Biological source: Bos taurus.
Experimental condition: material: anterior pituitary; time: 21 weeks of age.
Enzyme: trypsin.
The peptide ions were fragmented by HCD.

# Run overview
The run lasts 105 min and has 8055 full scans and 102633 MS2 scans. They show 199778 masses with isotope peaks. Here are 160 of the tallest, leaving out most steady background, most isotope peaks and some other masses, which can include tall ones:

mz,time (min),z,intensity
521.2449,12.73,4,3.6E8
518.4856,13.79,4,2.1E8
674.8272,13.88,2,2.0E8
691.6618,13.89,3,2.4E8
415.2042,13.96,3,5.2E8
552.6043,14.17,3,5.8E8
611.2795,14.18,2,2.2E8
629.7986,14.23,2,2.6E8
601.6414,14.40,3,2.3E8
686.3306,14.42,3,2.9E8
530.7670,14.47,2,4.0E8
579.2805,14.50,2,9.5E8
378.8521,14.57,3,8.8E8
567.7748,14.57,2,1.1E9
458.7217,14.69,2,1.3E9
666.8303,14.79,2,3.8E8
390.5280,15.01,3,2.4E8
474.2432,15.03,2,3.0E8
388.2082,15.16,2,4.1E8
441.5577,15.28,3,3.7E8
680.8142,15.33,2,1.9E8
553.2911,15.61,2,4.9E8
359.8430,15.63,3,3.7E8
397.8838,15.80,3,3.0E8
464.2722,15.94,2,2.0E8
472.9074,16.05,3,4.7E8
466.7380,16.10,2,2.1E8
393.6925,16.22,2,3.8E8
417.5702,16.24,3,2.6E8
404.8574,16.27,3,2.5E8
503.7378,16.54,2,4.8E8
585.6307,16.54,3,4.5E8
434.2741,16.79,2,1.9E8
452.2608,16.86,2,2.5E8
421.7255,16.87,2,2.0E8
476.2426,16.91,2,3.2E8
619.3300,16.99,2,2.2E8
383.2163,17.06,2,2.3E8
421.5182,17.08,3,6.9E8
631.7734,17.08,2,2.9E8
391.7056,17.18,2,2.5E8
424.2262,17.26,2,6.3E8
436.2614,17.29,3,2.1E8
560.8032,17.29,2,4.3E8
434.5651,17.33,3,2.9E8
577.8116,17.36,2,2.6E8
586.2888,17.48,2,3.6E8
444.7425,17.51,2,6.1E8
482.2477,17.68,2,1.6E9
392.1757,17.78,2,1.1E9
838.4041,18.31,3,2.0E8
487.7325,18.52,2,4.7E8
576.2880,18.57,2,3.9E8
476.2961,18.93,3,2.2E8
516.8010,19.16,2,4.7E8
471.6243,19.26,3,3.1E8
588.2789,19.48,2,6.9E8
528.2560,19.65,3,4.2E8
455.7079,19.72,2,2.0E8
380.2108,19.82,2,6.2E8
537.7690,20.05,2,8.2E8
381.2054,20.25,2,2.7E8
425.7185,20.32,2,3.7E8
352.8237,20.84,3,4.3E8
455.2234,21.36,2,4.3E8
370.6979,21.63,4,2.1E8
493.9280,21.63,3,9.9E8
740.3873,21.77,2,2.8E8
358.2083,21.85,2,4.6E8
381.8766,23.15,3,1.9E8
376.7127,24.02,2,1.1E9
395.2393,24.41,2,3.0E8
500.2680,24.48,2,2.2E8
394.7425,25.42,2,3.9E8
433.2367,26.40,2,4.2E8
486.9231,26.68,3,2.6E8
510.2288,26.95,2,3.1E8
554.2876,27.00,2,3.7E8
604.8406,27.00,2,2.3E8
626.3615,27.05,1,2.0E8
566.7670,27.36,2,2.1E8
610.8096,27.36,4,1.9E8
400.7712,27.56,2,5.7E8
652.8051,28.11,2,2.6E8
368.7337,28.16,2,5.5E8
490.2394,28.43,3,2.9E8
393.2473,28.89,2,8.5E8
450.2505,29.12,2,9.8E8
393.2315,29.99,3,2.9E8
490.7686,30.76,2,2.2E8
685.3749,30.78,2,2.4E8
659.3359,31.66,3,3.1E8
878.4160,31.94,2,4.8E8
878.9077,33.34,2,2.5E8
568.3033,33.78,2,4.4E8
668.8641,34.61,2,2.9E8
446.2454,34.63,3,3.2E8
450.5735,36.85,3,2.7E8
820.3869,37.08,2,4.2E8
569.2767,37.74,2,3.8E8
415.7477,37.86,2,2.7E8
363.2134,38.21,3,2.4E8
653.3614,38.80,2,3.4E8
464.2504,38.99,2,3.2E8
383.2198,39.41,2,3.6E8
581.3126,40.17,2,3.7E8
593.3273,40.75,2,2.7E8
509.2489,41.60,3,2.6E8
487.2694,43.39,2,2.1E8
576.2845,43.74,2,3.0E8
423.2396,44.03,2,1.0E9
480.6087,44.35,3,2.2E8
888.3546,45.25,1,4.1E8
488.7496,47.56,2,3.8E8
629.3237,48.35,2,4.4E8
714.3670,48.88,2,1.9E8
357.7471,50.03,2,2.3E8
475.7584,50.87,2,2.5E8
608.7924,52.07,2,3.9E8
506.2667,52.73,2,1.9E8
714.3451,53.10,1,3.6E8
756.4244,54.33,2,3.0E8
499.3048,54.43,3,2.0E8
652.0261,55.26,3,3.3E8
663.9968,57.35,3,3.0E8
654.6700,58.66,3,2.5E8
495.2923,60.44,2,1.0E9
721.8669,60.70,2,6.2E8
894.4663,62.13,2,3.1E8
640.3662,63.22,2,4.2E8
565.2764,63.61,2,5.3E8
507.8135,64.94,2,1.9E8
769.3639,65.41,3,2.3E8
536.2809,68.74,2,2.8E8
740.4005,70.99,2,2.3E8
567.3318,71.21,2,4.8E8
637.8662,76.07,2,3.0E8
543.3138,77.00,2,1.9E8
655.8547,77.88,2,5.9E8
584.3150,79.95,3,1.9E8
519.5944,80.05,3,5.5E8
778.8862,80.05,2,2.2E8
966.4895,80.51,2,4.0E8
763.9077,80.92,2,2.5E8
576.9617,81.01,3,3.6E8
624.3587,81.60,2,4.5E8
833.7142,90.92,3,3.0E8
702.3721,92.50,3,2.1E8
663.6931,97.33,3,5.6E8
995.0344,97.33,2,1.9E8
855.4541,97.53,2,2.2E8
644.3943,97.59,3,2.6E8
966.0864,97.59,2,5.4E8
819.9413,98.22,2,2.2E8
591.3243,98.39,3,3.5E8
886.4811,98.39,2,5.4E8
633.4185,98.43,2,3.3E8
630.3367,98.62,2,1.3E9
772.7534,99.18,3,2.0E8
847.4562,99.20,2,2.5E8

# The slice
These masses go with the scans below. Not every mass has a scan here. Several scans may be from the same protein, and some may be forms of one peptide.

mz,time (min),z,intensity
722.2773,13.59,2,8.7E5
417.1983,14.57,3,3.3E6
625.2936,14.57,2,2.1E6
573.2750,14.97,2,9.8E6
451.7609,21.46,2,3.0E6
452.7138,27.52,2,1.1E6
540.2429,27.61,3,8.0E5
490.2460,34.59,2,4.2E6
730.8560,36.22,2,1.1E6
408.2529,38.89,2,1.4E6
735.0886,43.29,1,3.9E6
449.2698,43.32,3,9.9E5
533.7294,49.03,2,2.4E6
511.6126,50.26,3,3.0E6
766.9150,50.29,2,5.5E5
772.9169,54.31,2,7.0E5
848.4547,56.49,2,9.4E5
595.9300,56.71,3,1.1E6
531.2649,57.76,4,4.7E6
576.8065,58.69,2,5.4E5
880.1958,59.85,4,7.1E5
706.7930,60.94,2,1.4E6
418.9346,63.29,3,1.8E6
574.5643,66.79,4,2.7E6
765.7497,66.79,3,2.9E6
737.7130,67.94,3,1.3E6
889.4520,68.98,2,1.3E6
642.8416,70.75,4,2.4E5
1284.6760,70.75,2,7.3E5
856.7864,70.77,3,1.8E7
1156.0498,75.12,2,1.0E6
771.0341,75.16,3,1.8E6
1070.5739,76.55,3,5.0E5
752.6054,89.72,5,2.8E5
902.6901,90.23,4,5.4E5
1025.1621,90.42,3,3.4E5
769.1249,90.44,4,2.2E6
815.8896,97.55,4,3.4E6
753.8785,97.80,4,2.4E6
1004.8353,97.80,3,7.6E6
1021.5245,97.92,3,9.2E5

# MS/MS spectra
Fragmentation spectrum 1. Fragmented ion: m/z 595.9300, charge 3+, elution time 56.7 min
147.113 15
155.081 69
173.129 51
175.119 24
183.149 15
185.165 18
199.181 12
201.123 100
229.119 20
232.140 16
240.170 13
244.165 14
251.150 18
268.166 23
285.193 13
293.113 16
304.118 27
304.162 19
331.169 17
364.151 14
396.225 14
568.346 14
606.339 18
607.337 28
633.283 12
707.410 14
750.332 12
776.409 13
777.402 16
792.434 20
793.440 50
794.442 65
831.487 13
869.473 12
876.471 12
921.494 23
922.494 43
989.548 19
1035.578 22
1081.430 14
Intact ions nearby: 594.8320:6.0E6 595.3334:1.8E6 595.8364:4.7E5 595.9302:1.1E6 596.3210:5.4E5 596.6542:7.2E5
Annotated peaks: 175.119 -> y1; 201.123 -> a2; 229.119 -> b2; 633.283 -> y11(2+); 750.332 -> y6; 1081.430 -> y9
Likeliest peptide: DLYEAIDSEGHSYMR
Match probability: 0.90

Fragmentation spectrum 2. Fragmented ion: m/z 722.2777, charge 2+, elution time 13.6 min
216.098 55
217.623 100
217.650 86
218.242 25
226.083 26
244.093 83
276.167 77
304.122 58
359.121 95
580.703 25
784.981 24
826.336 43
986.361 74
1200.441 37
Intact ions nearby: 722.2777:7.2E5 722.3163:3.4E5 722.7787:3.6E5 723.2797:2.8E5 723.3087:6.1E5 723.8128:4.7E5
Annotated peaks: 216.098 -> a2; 226.083 -> b2-18; 244.093 -> b2; 276.167 -> y2; 359.121 -> b3; 826.336 -> y7; 986.361 -> y8
Likeliest peptide: NEDVC[Carbamidomethyl]SC[Carbamidomethyl]STDTR
Match probability: 0.90

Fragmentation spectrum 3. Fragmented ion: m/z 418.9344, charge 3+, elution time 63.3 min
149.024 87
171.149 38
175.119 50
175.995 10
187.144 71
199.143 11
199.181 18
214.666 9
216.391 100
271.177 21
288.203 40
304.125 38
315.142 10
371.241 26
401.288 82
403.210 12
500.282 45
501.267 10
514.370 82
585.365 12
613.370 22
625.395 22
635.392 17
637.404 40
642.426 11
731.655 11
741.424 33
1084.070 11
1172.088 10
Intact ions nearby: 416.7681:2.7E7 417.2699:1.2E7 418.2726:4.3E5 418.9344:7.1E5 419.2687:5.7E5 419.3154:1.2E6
Annotated peaks: 175.119 -> y1; 187.144 -> a2; 271.177 -> y2-17; 288.203 -> y2; 371.241 -> b3; 401.288 -> y3; 500.282 -> b4; 514.370 -> y4; 613.370 -> b5; 625.395 -> y5-17; 642.426 -> y5; 741.424 -> b6
Likeliest peptide: TLREIQILLR
Match probability: 0.99

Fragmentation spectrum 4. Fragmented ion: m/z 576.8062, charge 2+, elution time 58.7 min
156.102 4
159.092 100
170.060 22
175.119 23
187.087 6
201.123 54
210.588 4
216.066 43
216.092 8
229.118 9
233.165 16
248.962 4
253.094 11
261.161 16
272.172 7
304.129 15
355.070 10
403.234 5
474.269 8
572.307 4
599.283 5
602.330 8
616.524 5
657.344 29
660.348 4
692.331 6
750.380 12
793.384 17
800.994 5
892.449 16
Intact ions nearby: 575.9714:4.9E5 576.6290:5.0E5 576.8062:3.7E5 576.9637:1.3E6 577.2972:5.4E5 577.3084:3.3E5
Annotated peaks: 175.119 -> y1; 233.165 -> a2; 261.161 -> b2; 272.172 -> y2; 692.331 -> y6; 793.384 -> y7; 892.449 -> y8
Likeliest peptide: FLVTGFSEPR
Match probability: 0.99

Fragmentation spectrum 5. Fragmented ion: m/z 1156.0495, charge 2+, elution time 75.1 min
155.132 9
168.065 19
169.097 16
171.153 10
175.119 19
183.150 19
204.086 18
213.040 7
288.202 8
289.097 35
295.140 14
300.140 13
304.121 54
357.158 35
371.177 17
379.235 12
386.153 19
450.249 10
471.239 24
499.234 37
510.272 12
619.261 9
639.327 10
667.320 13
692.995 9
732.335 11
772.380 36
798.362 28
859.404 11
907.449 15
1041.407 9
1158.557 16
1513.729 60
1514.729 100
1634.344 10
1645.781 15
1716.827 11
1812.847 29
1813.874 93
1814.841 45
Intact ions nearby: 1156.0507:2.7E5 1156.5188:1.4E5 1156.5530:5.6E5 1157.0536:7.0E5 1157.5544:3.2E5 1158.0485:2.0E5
Annotated peaks: 175.119 -> y1; 288.202 -> y2; 289.097 -> b3; 357.158 -> internal PMQ; 371.177 -> internal C[Carbamidomethyl]PL; 379.235 -> internal PLPA; 386.153 -> b4; 471.239 -> a5; 499.234 -> b5; 510.272 -> internal PLPAM; 639.327 -> a7; 667.320 -> b7; 772.380 -> y6; 798.362 -> b8; 859.404 -> y7; 1513.729 -> y14; 1514.729 -> y14 isotope; 1812.847 -> y17
Likeliest peptide: AGC[Carbamidomethyl]PLPAMPMQGGALSPEEELR
Match probability: 0.90

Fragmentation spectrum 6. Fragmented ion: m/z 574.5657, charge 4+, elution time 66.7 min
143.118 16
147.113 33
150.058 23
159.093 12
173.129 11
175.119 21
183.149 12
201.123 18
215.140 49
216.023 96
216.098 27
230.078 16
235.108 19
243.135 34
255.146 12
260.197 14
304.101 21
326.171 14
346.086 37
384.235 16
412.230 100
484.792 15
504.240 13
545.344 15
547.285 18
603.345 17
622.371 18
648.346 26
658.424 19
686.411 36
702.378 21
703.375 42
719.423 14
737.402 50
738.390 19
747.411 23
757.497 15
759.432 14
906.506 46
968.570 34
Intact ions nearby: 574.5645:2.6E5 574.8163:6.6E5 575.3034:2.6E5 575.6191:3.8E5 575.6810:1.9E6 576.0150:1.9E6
Annotated peaks: 147.113 -> y1; 255.146 -> b5(2+); 260.197 -> y2; 326.171 -> internal PID; 384.235 -> a4; 412.230 -> b4; 484.792 -> y9(2+); 622.371 -> b6; 686.411 -> y6; 737.402 -> b7; 968.570 -> y9
Likeliest peptide: RPSAPIDFSQIDPGKPESILK
Match probability: 0.90

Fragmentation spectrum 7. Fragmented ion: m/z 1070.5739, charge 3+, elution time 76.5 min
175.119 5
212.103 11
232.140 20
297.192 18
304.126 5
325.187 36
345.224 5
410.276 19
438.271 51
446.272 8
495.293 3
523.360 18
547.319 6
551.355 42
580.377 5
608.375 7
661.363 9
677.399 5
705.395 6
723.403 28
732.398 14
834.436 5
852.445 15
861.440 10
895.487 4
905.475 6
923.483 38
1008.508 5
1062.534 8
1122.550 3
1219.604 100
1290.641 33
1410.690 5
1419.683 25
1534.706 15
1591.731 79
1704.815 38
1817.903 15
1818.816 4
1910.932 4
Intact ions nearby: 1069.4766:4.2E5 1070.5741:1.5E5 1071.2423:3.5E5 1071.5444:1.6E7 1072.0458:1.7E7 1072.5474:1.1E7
Annotated peaks: 175.119 -> y1; 232.140 -> y2
Likeliest peptide: LGTGENLAPWHPIKPGGVLILGQEQDTVGGR
Match probability: 0.60

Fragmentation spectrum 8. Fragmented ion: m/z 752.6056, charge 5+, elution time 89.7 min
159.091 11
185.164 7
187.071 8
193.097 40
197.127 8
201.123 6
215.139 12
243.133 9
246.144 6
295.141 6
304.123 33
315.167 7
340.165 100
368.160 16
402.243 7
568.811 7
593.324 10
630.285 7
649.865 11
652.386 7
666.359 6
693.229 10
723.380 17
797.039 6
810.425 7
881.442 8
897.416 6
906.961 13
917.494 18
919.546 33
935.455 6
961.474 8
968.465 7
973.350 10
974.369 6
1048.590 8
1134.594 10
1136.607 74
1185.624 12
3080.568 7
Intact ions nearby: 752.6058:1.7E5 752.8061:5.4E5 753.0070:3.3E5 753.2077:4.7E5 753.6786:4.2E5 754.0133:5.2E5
Annotated peaks: 215.139 -> a2; 243.133 -> b2; 402.243 -> y3; 593.324 -> b10(2+); 649.865 -> b11(2+); 652.386 -> y5; 906.961 -> b16(2+); 917.494 -> y16(2+); 919.546 -> y8; 1048.590 -> y9; 1185.624 -> b10
Likeliest peptide: ELPHLRNPDILVGENDLTALSYLHEPAVLHNLR
Match probability: 0.90

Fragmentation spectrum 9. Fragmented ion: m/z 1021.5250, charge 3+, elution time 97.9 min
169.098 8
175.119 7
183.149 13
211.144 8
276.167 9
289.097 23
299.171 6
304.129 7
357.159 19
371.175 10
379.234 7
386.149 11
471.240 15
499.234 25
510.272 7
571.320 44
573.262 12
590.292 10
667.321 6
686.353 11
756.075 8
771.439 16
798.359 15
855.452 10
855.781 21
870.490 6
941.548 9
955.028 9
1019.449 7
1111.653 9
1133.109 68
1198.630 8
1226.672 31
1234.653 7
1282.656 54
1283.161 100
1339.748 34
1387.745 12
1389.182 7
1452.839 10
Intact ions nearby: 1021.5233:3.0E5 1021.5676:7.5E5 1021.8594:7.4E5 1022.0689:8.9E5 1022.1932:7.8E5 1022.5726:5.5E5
Compared with scan 5, this peptide measures about 751.47 Da heavier. Recurring here: that scan's b3, b4, b5, b7, b8 and y1.
Annotated peaks: 175.119 -> y1; 289.097 -> b3; 299.171 -> internal GGAL; 357.159 -> internal PMQ; 371.175 -> internal C[Carbamidomethyl]PL; 379.234 -> internal PLPA; 386.149 -> b4; 471.240 -> a5; 499.234 -> b5; 510.272 -> internal PLPAM; 667.321 -> b7; 798.359 -> b8; 955.028 -> y18(2+); 1133.109 -> y21(2+); 1198.630 -> y22(2+); 1282.656 -> y24(2+); 1283.161 -> y24(2+) isotope; 1387.745 -> y26(2+)
Likeliest peptide: AGC[Carbamidomethyl]PLPAMPMQGGALSPEEELRAAVLQLR
Match probability: 0.90

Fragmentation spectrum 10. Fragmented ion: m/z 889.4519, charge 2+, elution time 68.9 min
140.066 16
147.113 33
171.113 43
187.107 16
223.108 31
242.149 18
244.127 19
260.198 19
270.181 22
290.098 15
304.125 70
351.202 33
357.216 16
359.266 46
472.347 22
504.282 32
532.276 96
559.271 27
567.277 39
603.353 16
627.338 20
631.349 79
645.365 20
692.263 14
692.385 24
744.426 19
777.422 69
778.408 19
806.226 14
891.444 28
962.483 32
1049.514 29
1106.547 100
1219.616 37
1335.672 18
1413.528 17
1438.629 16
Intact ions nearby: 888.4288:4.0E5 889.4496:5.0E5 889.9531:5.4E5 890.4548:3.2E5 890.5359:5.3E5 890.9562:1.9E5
Annotated peaks: 147.113 -> y1; 171.113 -> b2; 187.107 -> internal VS; 244.127 -> internal GVS; 270.181 -> b3; 290.098 -> internal SSD; 351.202 -> y3; 357.216 -> b4; 559.271 -> b6; 567.277 -> y5; 1106.547 -> y11
Likeliest peptide: IGVSSDLGSANPLSEGFK
Match probability: 0.99

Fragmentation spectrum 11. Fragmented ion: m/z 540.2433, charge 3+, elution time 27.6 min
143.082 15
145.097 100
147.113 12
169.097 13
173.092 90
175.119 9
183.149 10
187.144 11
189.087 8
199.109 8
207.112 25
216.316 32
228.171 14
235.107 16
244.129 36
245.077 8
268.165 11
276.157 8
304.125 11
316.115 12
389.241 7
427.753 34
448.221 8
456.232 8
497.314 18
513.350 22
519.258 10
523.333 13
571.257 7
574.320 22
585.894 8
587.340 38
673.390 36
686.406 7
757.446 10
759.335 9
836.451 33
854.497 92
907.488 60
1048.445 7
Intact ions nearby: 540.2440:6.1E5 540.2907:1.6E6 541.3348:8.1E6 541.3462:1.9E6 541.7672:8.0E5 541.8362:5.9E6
Annotated peaks: 143.082 -> b2; 175.119 -> y1; 456.232 -> y4; 571.257 -> y5; 759.335 -> y7; 1048.445 -> b11
Likeliest peptide: AADEALSAMTSN[Deamidated]GSHR
Match probability: 0.70

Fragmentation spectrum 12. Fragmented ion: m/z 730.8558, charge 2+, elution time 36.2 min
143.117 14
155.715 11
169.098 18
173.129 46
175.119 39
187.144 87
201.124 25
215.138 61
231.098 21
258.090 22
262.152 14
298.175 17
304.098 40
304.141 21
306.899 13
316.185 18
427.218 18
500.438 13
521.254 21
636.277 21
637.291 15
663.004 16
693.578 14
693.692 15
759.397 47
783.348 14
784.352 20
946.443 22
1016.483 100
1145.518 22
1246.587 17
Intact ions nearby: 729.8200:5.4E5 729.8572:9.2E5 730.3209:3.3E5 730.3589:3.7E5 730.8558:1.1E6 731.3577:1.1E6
Annotated peaks: 175.119 -> y1; 187.144 -> a2; 215.138 -> b2; 231.098 -> internal TE; 258.090 -> internal PC[Carbamidomethyl]; 262.152 -> y2; 298.175 -> b3-18; 316.185 -> b3; 427.218 -> b4-18; 759.397 -> y7; 1016.483 -> y9; 1145.518 -> y10; 1246.587 -> y11
Likeliest peptide: TLTEPC[Carbamidomethyl]PLASESR
Match probability: 0.99

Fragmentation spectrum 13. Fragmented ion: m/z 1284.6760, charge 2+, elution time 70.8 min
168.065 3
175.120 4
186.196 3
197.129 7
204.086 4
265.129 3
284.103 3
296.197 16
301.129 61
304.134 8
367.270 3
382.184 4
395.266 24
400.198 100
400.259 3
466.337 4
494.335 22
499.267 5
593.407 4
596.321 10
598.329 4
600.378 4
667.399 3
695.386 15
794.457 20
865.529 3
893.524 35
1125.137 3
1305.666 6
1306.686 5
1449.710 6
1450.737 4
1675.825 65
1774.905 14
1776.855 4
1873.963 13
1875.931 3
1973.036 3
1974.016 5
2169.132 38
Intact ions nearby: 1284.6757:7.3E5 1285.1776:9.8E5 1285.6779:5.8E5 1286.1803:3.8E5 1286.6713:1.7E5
Annotated peaks: 175.120 -> y1; 197.129 -> internal VP; 296.197 -> internal VPV; 301.129 -> b2; 382.184 -> b3-18; 395.266 -> internal VPVV; 400.198 -> b3; 494.335 -> internal PVVVV; 596.321 -> b5; 600.378 -> y5; 695.386 -> b6; 794.457 -> b7; 865.529 -> a8; 893.524 -> b8; 1305.666 -> y11; 1449.710 -> y13; 1675.825 -> y15; 1774.905 -> y16; 1873.963 -> y17; 1973.036 -> y18; 2169.132 -> y20
Likeliest peptide: YHVPVVVVPEGSPSYTQEQAILR
Match probability: 0.90

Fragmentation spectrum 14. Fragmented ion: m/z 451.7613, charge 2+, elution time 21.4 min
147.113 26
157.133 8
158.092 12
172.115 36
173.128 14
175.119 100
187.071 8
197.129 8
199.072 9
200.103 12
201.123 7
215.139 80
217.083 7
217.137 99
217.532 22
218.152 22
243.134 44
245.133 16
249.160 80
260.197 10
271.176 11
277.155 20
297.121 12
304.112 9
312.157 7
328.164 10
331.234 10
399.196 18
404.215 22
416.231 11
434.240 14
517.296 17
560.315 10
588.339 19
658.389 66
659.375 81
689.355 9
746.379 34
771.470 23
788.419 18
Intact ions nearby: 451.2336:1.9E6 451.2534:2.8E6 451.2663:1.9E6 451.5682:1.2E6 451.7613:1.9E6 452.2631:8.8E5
Annotated peaks: 147.113 -> y1; 217.137 -> a2; 245.133 -> b2; 260.197 -> y2; 328.164 -> internal AQQ; 331.234 -> y3; 399.196 -> internal AQQA; 658.389 -> y6; 771.470 -> y7
Likeliest peptide: MLAQQAIK
Match probability: 0.99

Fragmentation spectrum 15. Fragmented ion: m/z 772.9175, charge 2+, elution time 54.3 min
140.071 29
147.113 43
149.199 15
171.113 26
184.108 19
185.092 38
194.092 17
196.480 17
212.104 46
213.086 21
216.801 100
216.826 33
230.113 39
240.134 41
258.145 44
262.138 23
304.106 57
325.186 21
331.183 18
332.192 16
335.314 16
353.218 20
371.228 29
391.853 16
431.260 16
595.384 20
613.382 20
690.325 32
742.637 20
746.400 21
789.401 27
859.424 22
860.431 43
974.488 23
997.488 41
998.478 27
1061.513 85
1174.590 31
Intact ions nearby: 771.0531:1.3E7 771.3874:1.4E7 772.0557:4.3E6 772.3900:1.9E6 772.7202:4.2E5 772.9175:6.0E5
Annotated peaks: 147.113 -> y1; 171.113 -> b2; 240.134 -> b3-18; 258.145 -> b3; 332.192 -> y3; 353.218 -> b4-18; 371.228 -> b4; 431.260 -> y4; 746.400 -> y7; 974.488 -> y9; 1061.513 -> y10; 1174.590 -> y11
Likeliest peptide: IGSLLSNNSLDVNAK
Match probability: 0.99

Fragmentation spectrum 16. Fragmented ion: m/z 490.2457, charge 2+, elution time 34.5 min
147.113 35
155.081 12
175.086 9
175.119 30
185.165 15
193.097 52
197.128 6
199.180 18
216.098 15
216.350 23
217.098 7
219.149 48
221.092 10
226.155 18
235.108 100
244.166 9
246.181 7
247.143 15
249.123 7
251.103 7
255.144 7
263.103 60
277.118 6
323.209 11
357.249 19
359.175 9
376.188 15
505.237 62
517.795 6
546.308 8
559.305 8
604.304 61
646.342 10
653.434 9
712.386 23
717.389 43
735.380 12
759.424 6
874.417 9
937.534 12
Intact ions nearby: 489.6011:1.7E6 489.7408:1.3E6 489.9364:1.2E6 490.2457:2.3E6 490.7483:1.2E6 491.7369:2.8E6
Annotated peaks: 175.119 -> y1; 216.098 -> internal SQ; 235.108 -> a2; 263.103 -> b2; 376.188 -> b3; 505.237 -> y4; 604.304 -> y5; 717.389 -> y6
Likeliest peptide: DFLVSQDR
Match probability: 0.99

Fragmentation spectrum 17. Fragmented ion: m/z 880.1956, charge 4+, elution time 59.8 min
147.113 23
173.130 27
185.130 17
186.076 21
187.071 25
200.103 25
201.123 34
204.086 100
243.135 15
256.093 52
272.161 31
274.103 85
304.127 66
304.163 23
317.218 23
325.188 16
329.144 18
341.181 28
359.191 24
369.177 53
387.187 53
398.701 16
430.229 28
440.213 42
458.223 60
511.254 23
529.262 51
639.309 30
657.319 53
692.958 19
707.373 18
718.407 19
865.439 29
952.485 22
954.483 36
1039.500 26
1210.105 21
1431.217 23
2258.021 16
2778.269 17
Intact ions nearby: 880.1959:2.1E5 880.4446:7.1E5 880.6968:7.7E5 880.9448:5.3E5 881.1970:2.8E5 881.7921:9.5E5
Annotated peaks: 147.113 -> y1; 173.130 -> internal SL-28; 185.130 -> internal LA; 187.071 -> b2; 200.103 -> internal AQ; 201.123 -> internal SL; 256.093 -> b3-18; 272.161 -> internal SLA; 274.103 -> b3; 317.218 -> y3; 359.191 -> a4; 369.177 -> b4-18; 387.187 -> b4; 430.229 -> a5; 440.213 -> b5-18; 458.223 -> b5; 511.254 -> b6-18; 529.262 -> b6; 639.309 -> b7-18; 657.319 -> b7; 707.373 -> y7; 865.439 -> y9; 954.483 -> y29(3+); 1039.500 -> y11; 1431.217 -> y29(2+)
Likeliest peptide: ADSLAAQPGTTSPVVHTRPAISSFSSSGTGFGEGLK
Match probability: 0.90

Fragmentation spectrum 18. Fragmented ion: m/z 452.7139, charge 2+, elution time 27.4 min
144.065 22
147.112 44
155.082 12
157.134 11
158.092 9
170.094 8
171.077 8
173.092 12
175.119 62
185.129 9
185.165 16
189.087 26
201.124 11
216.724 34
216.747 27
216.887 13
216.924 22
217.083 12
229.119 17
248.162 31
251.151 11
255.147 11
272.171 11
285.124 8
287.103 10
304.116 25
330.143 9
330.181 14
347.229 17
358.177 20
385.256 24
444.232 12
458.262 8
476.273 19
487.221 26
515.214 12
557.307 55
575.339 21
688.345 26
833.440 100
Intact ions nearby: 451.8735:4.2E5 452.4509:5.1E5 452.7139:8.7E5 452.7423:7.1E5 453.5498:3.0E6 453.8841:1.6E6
Annotated peaks: 158.092 -> y1-17; 175.119 -> y1; 189.087 -> a2; 217.083 -> b2; 255.147 -> y2-17; 272.171 -> y2; 385.256 -> y3; 557.307 -> y5; 688.345 -> y6
Likeliest peptide: DTMGDLPR
Match probability: 0.98

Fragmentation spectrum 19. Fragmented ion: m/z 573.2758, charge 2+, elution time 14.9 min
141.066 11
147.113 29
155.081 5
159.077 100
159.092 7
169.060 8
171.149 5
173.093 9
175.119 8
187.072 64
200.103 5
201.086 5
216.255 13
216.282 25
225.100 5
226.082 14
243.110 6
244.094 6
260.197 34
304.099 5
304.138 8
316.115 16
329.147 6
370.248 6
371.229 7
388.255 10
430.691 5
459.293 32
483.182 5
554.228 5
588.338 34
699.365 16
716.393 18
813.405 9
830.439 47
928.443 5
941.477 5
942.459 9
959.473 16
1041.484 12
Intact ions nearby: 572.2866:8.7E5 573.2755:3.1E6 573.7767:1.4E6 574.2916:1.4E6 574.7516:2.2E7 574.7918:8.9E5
Annotated peaks: 147.113 -> y1; 159.077 -> a2; 169.060 -> b2-18; 173.093 -> internal AE-28; 187.072 -> b2; 200.103 -> internal AQ; 201.086 -> internal AE; 226.082 -> internal EN-18; 243.110 -> internal NQ; 244.094 -> internal EN; 260.197 -> y2; 316.115 -> b3; 329.147 -> internal QEA; 370.248 -> y3-18; 371.229 -> y3-17; 388.255 -> y3; 459.293 -> y4; 588.338 -> y5; 699.365 -> y6-17; 716.393 -> y6; 813.405 -> y7-17; 830.439 -> y7; 941.477 -> y8-18; 942.459 -> y8-17; 959.473 -> y8
Likeliest peptide: DAENQEAQLK
Match probability: 0.99

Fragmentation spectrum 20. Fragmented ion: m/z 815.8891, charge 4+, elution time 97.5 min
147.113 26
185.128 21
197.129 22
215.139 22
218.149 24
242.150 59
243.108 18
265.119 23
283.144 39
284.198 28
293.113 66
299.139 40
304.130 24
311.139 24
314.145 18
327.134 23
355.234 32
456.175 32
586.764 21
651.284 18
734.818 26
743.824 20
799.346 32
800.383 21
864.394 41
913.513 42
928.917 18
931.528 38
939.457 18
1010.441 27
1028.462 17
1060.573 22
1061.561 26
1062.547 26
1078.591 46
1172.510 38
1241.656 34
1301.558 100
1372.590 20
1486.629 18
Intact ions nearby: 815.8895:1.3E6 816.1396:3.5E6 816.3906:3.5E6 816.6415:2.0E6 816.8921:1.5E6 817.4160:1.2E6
Annotated peaks: 147.113 -> y1; 185.128 -> internal LA; 218.149 -> y2; 242.150 -> internal IQ; 243.108 -> internal QN; 265.119 -> internal YE-28; 283.144 -> internal FY-28; 284.198 -> b3; 293.113 -> internal YE; 299.139 -> internal YY-28; 311.139 -> internal FY; 314.145 -> internal QNA; 327.134 -> internal YY; 355.234 -> b4; 456.175 -> internal YYE; 651.284 -> y9(2+); 734.818 -> y11-18(2+); 743.824 -> y11(2+); 799.346 -> y12-17(2+); 864.394 -> y13(2+); 913.513 -> b9-18; 928.917 -> y14(2+); 931.528 -> b9; 1010.441 -> y15(2+); 1060.573 -> b10-18; 1061.561 -> b10-17; 1078.591 -> b10; 1241.656 -> b11; 1301.558 -> y9; 1372.590 -> y10; 1486.629 -> y11
Likeliest peptide: LGLALNYSVFYYEIQNAPEQAC[Glutathione]HLAK
Match probability: 0.35

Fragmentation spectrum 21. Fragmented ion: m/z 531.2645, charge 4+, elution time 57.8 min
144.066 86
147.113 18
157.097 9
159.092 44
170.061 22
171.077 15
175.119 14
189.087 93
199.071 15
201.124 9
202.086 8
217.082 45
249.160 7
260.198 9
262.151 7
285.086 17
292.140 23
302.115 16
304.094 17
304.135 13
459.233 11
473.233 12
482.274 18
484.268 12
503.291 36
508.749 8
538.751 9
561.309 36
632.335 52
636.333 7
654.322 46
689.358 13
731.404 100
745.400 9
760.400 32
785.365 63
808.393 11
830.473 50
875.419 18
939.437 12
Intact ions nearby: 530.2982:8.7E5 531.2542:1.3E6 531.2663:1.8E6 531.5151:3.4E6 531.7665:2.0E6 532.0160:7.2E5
Annotated peaks: 175.119 -> y1; 189.087 -> a2; 199.071 -> b2-18; 201.124 -> internal LS; 217.082 -> b2; 262.151 -> y2; 292.140 -> internal PGH; 304.094 -> internal MGD; 482.274 -> internal DLPR; 484.268 -> y8(2+); 503.291 -> y4; 561.309 -> y10(2+); 632.335 -> y5; 731.404 -> y6; 745.400 -> y13(2+); 830.473 -> y7
Likeliest peptide: DTMGDLPRDPGHVVEQLSR
Match probability: 0.99

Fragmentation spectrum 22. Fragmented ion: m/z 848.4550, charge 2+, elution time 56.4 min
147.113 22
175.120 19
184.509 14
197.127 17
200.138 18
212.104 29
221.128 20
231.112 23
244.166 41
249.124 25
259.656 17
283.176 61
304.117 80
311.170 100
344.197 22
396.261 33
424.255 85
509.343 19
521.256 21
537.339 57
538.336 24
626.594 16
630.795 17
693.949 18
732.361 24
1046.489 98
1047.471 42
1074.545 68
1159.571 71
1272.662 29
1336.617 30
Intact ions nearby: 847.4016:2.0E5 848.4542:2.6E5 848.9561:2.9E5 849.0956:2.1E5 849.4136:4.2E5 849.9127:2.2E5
Annotated peaks: 175.120 -> y1; 212.104 -> b3; 283.176 -> a4; 311.170 -> b4; 396.261 -> a5; 424.255 -> b5; 509.343 -> a6; 537.339 -> b6; 732.361 -> y7; 1046.489 -> y10; 1159.571 -> y11; 1272.662 -> y12
Likeliest peptide: PGGVLILGQEQDTVGGR
Match probability: 0.90

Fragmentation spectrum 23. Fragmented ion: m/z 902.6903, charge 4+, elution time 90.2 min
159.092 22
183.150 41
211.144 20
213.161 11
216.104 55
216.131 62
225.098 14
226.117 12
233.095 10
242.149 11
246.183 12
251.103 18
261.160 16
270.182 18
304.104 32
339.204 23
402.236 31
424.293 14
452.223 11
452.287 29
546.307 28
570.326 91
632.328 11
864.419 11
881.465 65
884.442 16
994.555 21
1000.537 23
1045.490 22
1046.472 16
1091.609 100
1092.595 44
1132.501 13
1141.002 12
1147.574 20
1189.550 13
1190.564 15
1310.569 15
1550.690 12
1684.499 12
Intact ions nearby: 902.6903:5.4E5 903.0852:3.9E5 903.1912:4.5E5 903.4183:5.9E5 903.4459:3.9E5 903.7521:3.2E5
Annotated peaks: 225.098 -> b2; 246.183 -> y2; 452.223 -> b4; 546.307 -> y11(2+); 881.465 -> y9; 994.555 -> y10; 1045.490 -> b9; 1091.609 -> y11; 1132.501 -> b10; 1141.002 -> b21-17(2+)
Likeliest peptide: SHLNFSMLDSPALHC[Carbamidomethyl]QPSTSSAFPIGSSGFSLVK at M+1
Match probability: 0.60

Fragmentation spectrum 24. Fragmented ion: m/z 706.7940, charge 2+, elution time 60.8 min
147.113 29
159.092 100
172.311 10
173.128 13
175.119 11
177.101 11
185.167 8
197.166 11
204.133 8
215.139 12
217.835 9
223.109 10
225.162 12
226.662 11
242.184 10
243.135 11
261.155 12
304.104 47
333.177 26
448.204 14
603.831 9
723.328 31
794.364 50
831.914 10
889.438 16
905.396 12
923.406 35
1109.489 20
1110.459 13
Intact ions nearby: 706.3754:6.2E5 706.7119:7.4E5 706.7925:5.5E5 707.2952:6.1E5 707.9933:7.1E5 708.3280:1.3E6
Annotated peaks: 147.113 -> y1; 159.092 -> immonium W; 333.177 -> y3; 448.204 -> y4; 723.328 -> y6; 794.364 -> y7; 905.396 -> y8-18; 923.406 -> y8; 1109.489 -> y9
Likeliest peptide: DGMWEAFQDGEK
Match probability: 0.99

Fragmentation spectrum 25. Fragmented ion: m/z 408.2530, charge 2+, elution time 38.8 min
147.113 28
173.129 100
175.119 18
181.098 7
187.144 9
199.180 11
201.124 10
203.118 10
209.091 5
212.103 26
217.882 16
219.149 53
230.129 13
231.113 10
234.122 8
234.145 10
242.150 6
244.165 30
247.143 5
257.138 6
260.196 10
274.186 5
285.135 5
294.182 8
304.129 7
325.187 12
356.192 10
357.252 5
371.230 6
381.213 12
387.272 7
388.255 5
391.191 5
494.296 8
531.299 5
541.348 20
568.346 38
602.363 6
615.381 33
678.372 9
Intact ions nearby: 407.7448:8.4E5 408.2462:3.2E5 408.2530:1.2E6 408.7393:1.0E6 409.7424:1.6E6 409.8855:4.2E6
Annotated peaks: 147.113 -> y1; 173.129 -> a2; 201.124 -> b2; 260.196 -> y2; 356.192 -> internal NIQ; 371.230 -> y3-17; 388.255 -> y3; 615.381 -> y5
Likeliest peptide: SLNIQLK
Match probability: 0.85

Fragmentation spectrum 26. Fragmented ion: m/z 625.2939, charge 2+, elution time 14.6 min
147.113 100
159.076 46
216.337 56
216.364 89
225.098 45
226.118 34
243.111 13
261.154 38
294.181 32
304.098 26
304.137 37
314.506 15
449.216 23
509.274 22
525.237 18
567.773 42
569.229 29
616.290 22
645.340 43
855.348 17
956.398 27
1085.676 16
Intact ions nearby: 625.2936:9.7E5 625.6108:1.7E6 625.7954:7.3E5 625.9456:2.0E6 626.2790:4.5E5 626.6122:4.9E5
Annotated peaks: 147.113 -> y1; 159.076 -> a2; 226.118 -> internal APG; 294.181 -> y2; 304.137 -> y5-17(2+); 509.274 -> y4; 567.773 -> y10(2+); 616.290 -> parent-18(2+); 855.348 -> b8; 956.398 -> b9
Likeliest peptide: DAPGREDNTFK
Match probability: 0.85

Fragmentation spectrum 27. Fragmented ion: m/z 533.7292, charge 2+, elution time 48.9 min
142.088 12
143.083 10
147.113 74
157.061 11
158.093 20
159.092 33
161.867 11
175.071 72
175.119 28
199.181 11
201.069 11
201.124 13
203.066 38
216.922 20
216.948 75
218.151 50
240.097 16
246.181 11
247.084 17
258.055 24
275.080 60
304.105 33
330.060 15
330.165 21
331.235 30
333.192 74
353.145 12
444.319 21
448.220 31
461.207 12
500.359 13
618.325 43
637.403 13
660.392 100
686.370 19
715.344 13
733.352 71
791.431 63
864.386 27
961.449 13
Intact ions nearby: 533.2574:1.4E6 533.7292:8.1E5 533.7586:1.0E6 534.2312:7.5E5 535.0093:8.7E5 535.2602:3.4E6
Annotated peaks: 147.113 -> y1; 159.092 -> immonium W; 175.071 -> a2; 203.066 -> b2; 333.192 -> y2; 448.220 -> y3; 618.325 -> y5; 715.344 -> y6-18; 733.352 -> y6; 864.386 -> y7
Likeliest peptide: DSMDGLDWK
Match probability: 0.99
Looks chimeric with: NC[Carbamidomethyl]MTDLLAK (2+, m/z 533.26): 218.151 -> y2; 275.080 -> b2; 331.235 -> y3; 444.319 -> y4; 660.392 -> y6; 791.431 -> y7

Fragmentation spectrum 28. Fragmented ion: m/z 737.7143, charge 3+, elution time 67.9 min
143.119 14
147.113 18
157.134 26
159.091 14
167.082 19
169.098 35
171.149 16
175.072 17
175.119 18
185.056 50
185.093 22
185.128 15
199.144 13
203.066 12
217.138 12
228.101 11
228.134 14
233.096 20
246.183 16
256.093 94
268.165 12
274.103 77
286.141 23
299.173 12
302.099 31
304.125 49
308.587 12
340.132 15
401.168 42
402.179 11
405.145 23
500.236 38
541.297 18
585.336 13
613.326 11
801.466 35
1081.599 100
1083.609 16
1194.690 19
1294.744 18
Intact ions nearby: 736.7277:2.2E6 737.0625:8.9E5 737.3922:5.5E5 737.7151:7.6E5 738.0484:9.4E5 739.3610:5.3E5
Annotated peaks: 147.113 -> y1; 157.134 -> internal LA-28; 167.082 -> internal PS-18; 171.149 -> internal VV-28; 175.072 -> a2; 185.056 -> b2-18; 185.093 -> internal PS; 185.128 -> internal LA; 199.144 -> internal VV; 203.066 -> b2; 228.134 -> internal QV; 256.093 -> b3-18; 274.103 -> b3; 286.141 -> internal DAV; 302.099 -> internal DDA; 401.168 -> internal DDAV; 405.145 -> b4; 1081.599 -> y10; 1194.690 -> y11
Likeliest peptide: DSAMIDDAVVIPSHQVTTLAK
Match probability: 0.90

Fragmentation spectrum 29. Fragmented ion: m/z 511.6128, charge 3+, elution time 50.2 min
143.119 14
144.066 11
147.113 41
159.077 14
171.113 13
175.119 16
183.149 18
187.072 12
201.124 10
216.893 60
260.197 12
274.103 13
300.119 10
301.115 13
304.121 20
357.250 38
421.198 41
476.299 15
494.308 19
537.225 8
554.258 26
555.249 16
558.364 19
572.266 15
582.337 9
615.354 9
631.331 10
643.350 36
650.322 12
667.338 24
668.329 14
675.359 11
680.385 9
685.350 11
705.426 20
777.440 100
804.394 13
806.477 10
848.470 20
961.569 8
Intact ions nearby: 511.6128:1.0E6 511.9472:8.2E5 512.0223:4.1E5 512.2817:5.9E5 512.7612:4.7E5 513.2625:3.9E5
Annotated peaks: 143.119 -> a2; 147.113 -> y1; 159.077 -> internal GT; 171.113 -> b2; 187.072 -> internal GE; 260.197 -> y2; 301.115 -> internal GEN; 357.250 -> y3; 421.198 -> internal PWH; 476.299 -> y4-18; 494.308 -> y4; 554.258 -> b6-18; 572.266 -> b6; 631.331 -> y11(2+); 667.338 -> b7-18; 668.329 -> b7-17; 680.385 -> y5; 685.350 -> b7; 777.440 -> y6; 848.470 -> y7; 961.569 -> y8
Likeliest peptide: LGTGENLAPWHPIK
Match probability: 0.99

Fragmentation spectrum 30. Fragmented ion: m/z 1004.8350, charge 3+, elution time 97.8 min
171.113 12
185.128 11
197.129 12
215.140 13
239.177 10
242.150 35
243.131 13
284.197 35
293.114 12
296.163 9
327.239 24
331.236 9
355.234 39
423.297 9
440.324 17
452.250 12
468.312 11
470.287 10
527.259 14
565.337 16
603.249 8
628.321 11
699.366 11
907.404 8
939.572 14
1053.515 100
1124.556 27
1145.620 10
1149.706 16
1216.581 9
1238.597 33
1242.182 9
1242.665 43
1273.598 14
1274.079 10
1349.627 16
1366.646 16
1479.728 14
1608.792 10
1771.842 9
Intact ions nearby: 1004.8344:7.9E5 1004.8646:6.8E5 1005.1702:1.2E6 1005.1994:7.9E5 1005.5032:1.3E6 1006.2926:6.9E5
Annotated peaks: 171.113 -> b2; 185.128 -> internal LA; 242.150 -> internal IQ; 284.197 -> b3; 293.114 -> internal YE; 327.239 -> a4; 331.236 -> y3; 355.234 -> b4; 440.324 -> a5; 468.312 -> b5; 527.259 -> y9(2+); 565.337 -> b6-17; 603.249 -> internal FYYE; 628.321 -> y5; 699.366 -> y6; 1053.515 -> y9; 1124.556 -> y10; 1238.597 -> y11; 1349.627 -> y12-17; 1366.646 -> y12; 1479.728 -> y13; 1608.792 -> y14; 1771.842 -> y15
Likeliest peptide: LGLALNYSVFYYEIQNAPEQAC[Carbamidomethyl]HLAK
Match probability: 0.99

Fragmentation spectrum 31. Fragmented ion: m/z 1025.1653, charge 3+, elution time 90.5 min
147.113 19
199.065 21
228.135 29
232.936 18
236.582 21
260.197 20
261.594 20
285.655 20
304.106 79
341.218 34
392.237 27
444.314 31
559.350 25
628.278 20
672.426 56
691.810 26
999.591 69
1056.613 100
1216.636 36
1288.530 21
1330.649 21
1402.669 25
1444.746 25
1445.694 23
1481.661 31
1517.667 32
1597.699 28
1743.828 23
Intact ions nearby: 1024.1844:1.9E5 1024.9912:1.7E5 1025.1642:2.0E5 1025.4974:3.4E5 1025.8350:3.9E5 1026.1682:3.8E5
Annotated peaks: 147.113 -> y1; 228.135 -> internal LN; 260.197 -> y2; 444.314 -> y4; 559.350 -> y5; 672.426 -> y6; 999.591 -> y9; 1056.613 -> y10; 1216.636 -> y11; 1444.746 -> y13; 1743.828 -> b15
Likeliest peptide: TGDKPHMQTYEIDLNNC[Carbamidomethyl]GPMVLDALIK
Match probability: 0.90

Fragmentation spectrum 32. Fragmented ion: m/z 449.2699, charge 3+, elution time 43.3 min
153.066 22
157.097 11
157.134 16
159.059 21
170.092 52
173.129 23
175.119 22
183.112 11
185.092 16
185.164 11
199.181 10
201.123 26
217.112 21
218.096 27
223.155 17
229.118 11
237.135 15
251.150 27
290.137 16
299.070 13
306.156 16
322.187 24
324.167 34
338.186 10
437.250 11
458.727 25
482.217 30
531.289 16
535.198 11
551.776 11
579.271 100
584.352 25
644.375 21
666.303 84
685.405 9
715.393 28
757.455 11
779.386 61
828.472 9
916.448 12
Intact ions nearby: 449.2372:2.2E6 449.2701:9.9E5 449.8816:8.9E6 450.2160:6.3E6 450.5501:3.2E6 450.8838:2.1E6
Annotated peaks: 185.164 -> a2
Likeliest peptide: VLHASLQSILHK
Match probability: 0.60
Looks chimeric with: NMSVHLSPC[Carbamidomethyl]FR (3+, m/z 449.88): 175.119 -> y1; 322.187 -> y2; 482.217 -> y3; 579.271 -> y4; 666.303 -> y5; 779.386 -> y6; 916.448 -> y7

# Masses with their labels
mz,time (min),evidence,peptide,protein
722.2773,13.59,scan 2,NEDVC[Carbamidomethyl]SC[Carbamidomethyl]STDTR,NUP153
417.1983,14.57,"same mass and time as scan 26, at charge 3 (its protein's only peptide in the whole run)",DAPGREDNTFK,MBP (rests on one peptide)
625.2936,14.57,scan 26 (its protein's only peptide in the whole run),DAPGREDNTFK,MBP (rests on one peptide)
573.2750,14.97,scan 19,DAENQEAQLK,NUDC
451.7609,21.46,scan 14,MLAQQAIK,RPN2
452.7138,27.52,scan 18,DTMGDLPR,NPTX2
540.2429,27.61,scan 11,AADEALSAMTSN[Deamidated]GSHR (uncertain),"STIM1, if the peptide is right"
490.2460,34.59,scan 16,DFLVSQDR,MESD
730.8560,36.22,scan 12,TLTEPC[Carbamidomethyl]PLASESR,PIGT
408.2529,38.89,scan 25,SLNIQLK,PIGT
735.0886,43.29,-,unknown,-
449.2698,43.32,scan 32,VLHASLQSILHK (uncertain),"EXOSC7, if the peptide is right"
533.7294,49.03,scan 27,DSMDGLDWK,CD74
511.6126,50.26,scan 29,LGTGENLAPWHPIK,NPTX2
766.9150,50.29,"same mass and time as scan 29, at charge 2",LGTGENLAPWHPIK,NPTX2
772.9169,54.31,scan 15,IGSLLSNNSLDVNAK,CEP43
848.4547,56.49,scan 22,PGGVLILGQEQDTVGGR,NPTX2
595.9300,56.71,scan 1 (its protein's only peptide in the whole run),DLYEAIDSEGHSYMR,SMIM8 (rests on one peptide)
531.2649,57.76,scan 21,DTMGDLPRDPGHVVEQLSR,NPTX2
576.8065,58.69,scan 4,FLVTGFSEPR,ANK2
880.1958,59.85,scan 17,ADSLAAQPGTTSPVVHTRPAISSFSSSGTGFGEGLK,NUP153
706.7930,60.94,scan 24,DGMWEAFQDGEK,NPTX2
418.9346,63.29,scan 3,TLREIQILLR,a variant or close relative of MAPK1
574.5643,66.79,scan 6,RPSAPIDFSQIDPGKPESILK,MESD
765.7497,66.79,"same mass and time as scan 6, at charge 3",RPSAPIDFSQIDPGKPESILK,MESD
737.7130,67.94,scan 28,DSAMIDDAVVIPSHQVTTLAK,ANK2
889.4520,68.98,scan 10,IGVSSDLGSANPLSEGFK,NUP153
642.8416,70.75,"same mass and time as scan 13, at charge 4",YHVPVVVVPEGSPSYTQEQAILR,RPN2
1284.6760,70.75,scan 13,YHVPVVVVPEGSPSYTQEQAILR,RPN2
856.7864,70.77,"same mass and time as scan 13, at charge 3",YHVPVVVVPEGSPSYTQEQAILR,RPN2
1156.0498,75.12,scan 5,AGC[Carbamidomethyl]PLPAMPMQGGALSPEEELR,NPTX2
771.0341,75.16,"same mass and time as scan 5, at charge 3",AGC[Carbamidomethyl]PLPAMPMQGGALSPEEELR,NPTX2
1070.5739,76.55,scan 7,LGTGENLAPWHPIKPGGVLILGQEQDTVGGR (uncertain),"NPTX2, if the peptide is right"
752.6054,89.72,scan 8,ELPHLRNPDILVGENDLTALSYLHEPAVLHNLR,MYO5A
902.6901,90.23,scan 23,SHLNFSMLDSPALHC[Carbamidomethyl]QPSTSSAFPIGSSGFSLVK at M+1 (uncertain),"NUP153, if the peptide is right"
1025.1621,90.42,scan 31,TGDKPHMQTYEIDLNNC[Carbamidomethyl]GPMVLDALIK,SDHB
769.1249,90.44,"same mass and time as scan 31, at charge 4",TGDKPHMQTYEIDLNNC[Carbamidomethyl]GPMVLDALIK,SDHB
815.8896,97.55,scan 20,LGLALNYSVFYYEIQNAPEQAC[Glutathione]HLAK (only a guess),"YWHAG, if the peptide is right"
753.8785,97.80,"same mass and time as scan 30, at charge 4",LGLALNYSVFYYEIQNAPEQAC[Carbamidomethyl]HLAK,YWHAG
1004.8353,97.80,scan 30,LGLALNYSVFYYEIQNAPEQAC[Carbamidomethyl]HLAK,YWHAG
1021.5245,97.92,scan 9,AGC[Carbamidomethyl]PLPAMPMQGGALSPEEELRAAVLQLR,NPTX2

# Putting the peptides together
- Scans 2, 10 and 17: 3 peptides of Nuclear pore complex protein Nup153 (NUP153, A0A3Q1MAS6). These scans cover residues 63-74, 623-658 and 936-953 of its 1480 residues. Scan 23 may belong here too.
- Scans 4 and 28: 2 peptides of Ankyrin 2 (ANK2, A0AAA9T728). These scans cover residues 953-973 and 2104-2113 of its 4179 residues.
- Scans 5, 9, 18, 21, 22, 24 and 29: 7 peptides of Neuronal pentraxin 2 (NPTX2, A0AAA9SAB8). These scans cover residues 39-67, 111-129 and 342-384 of its 453 residues. Scan 7 may belong here too.
- Scans 6 and 16: 2 peptides of LRP chaperone MESD (MESD, Q3T0U1). These scans cover residues 84-104 and 170-177 of its 232 residues.
- Scans 12 and 25: 2 peptides of Phosphatidylinositol glycan anchor biosynthesis class T (PIGT, F1N4W0). These scans cover residues 267-279 and 331-337 of its 579 residues.
- Scans 13 and 14: 2 peptides of Dolichyl-diphosphooligosaccharide--protein glycosyltransferase subunit 2 (RPN2, Q3SZI6). These scans cover residues 267-289 and 620-627 of its 631 residues.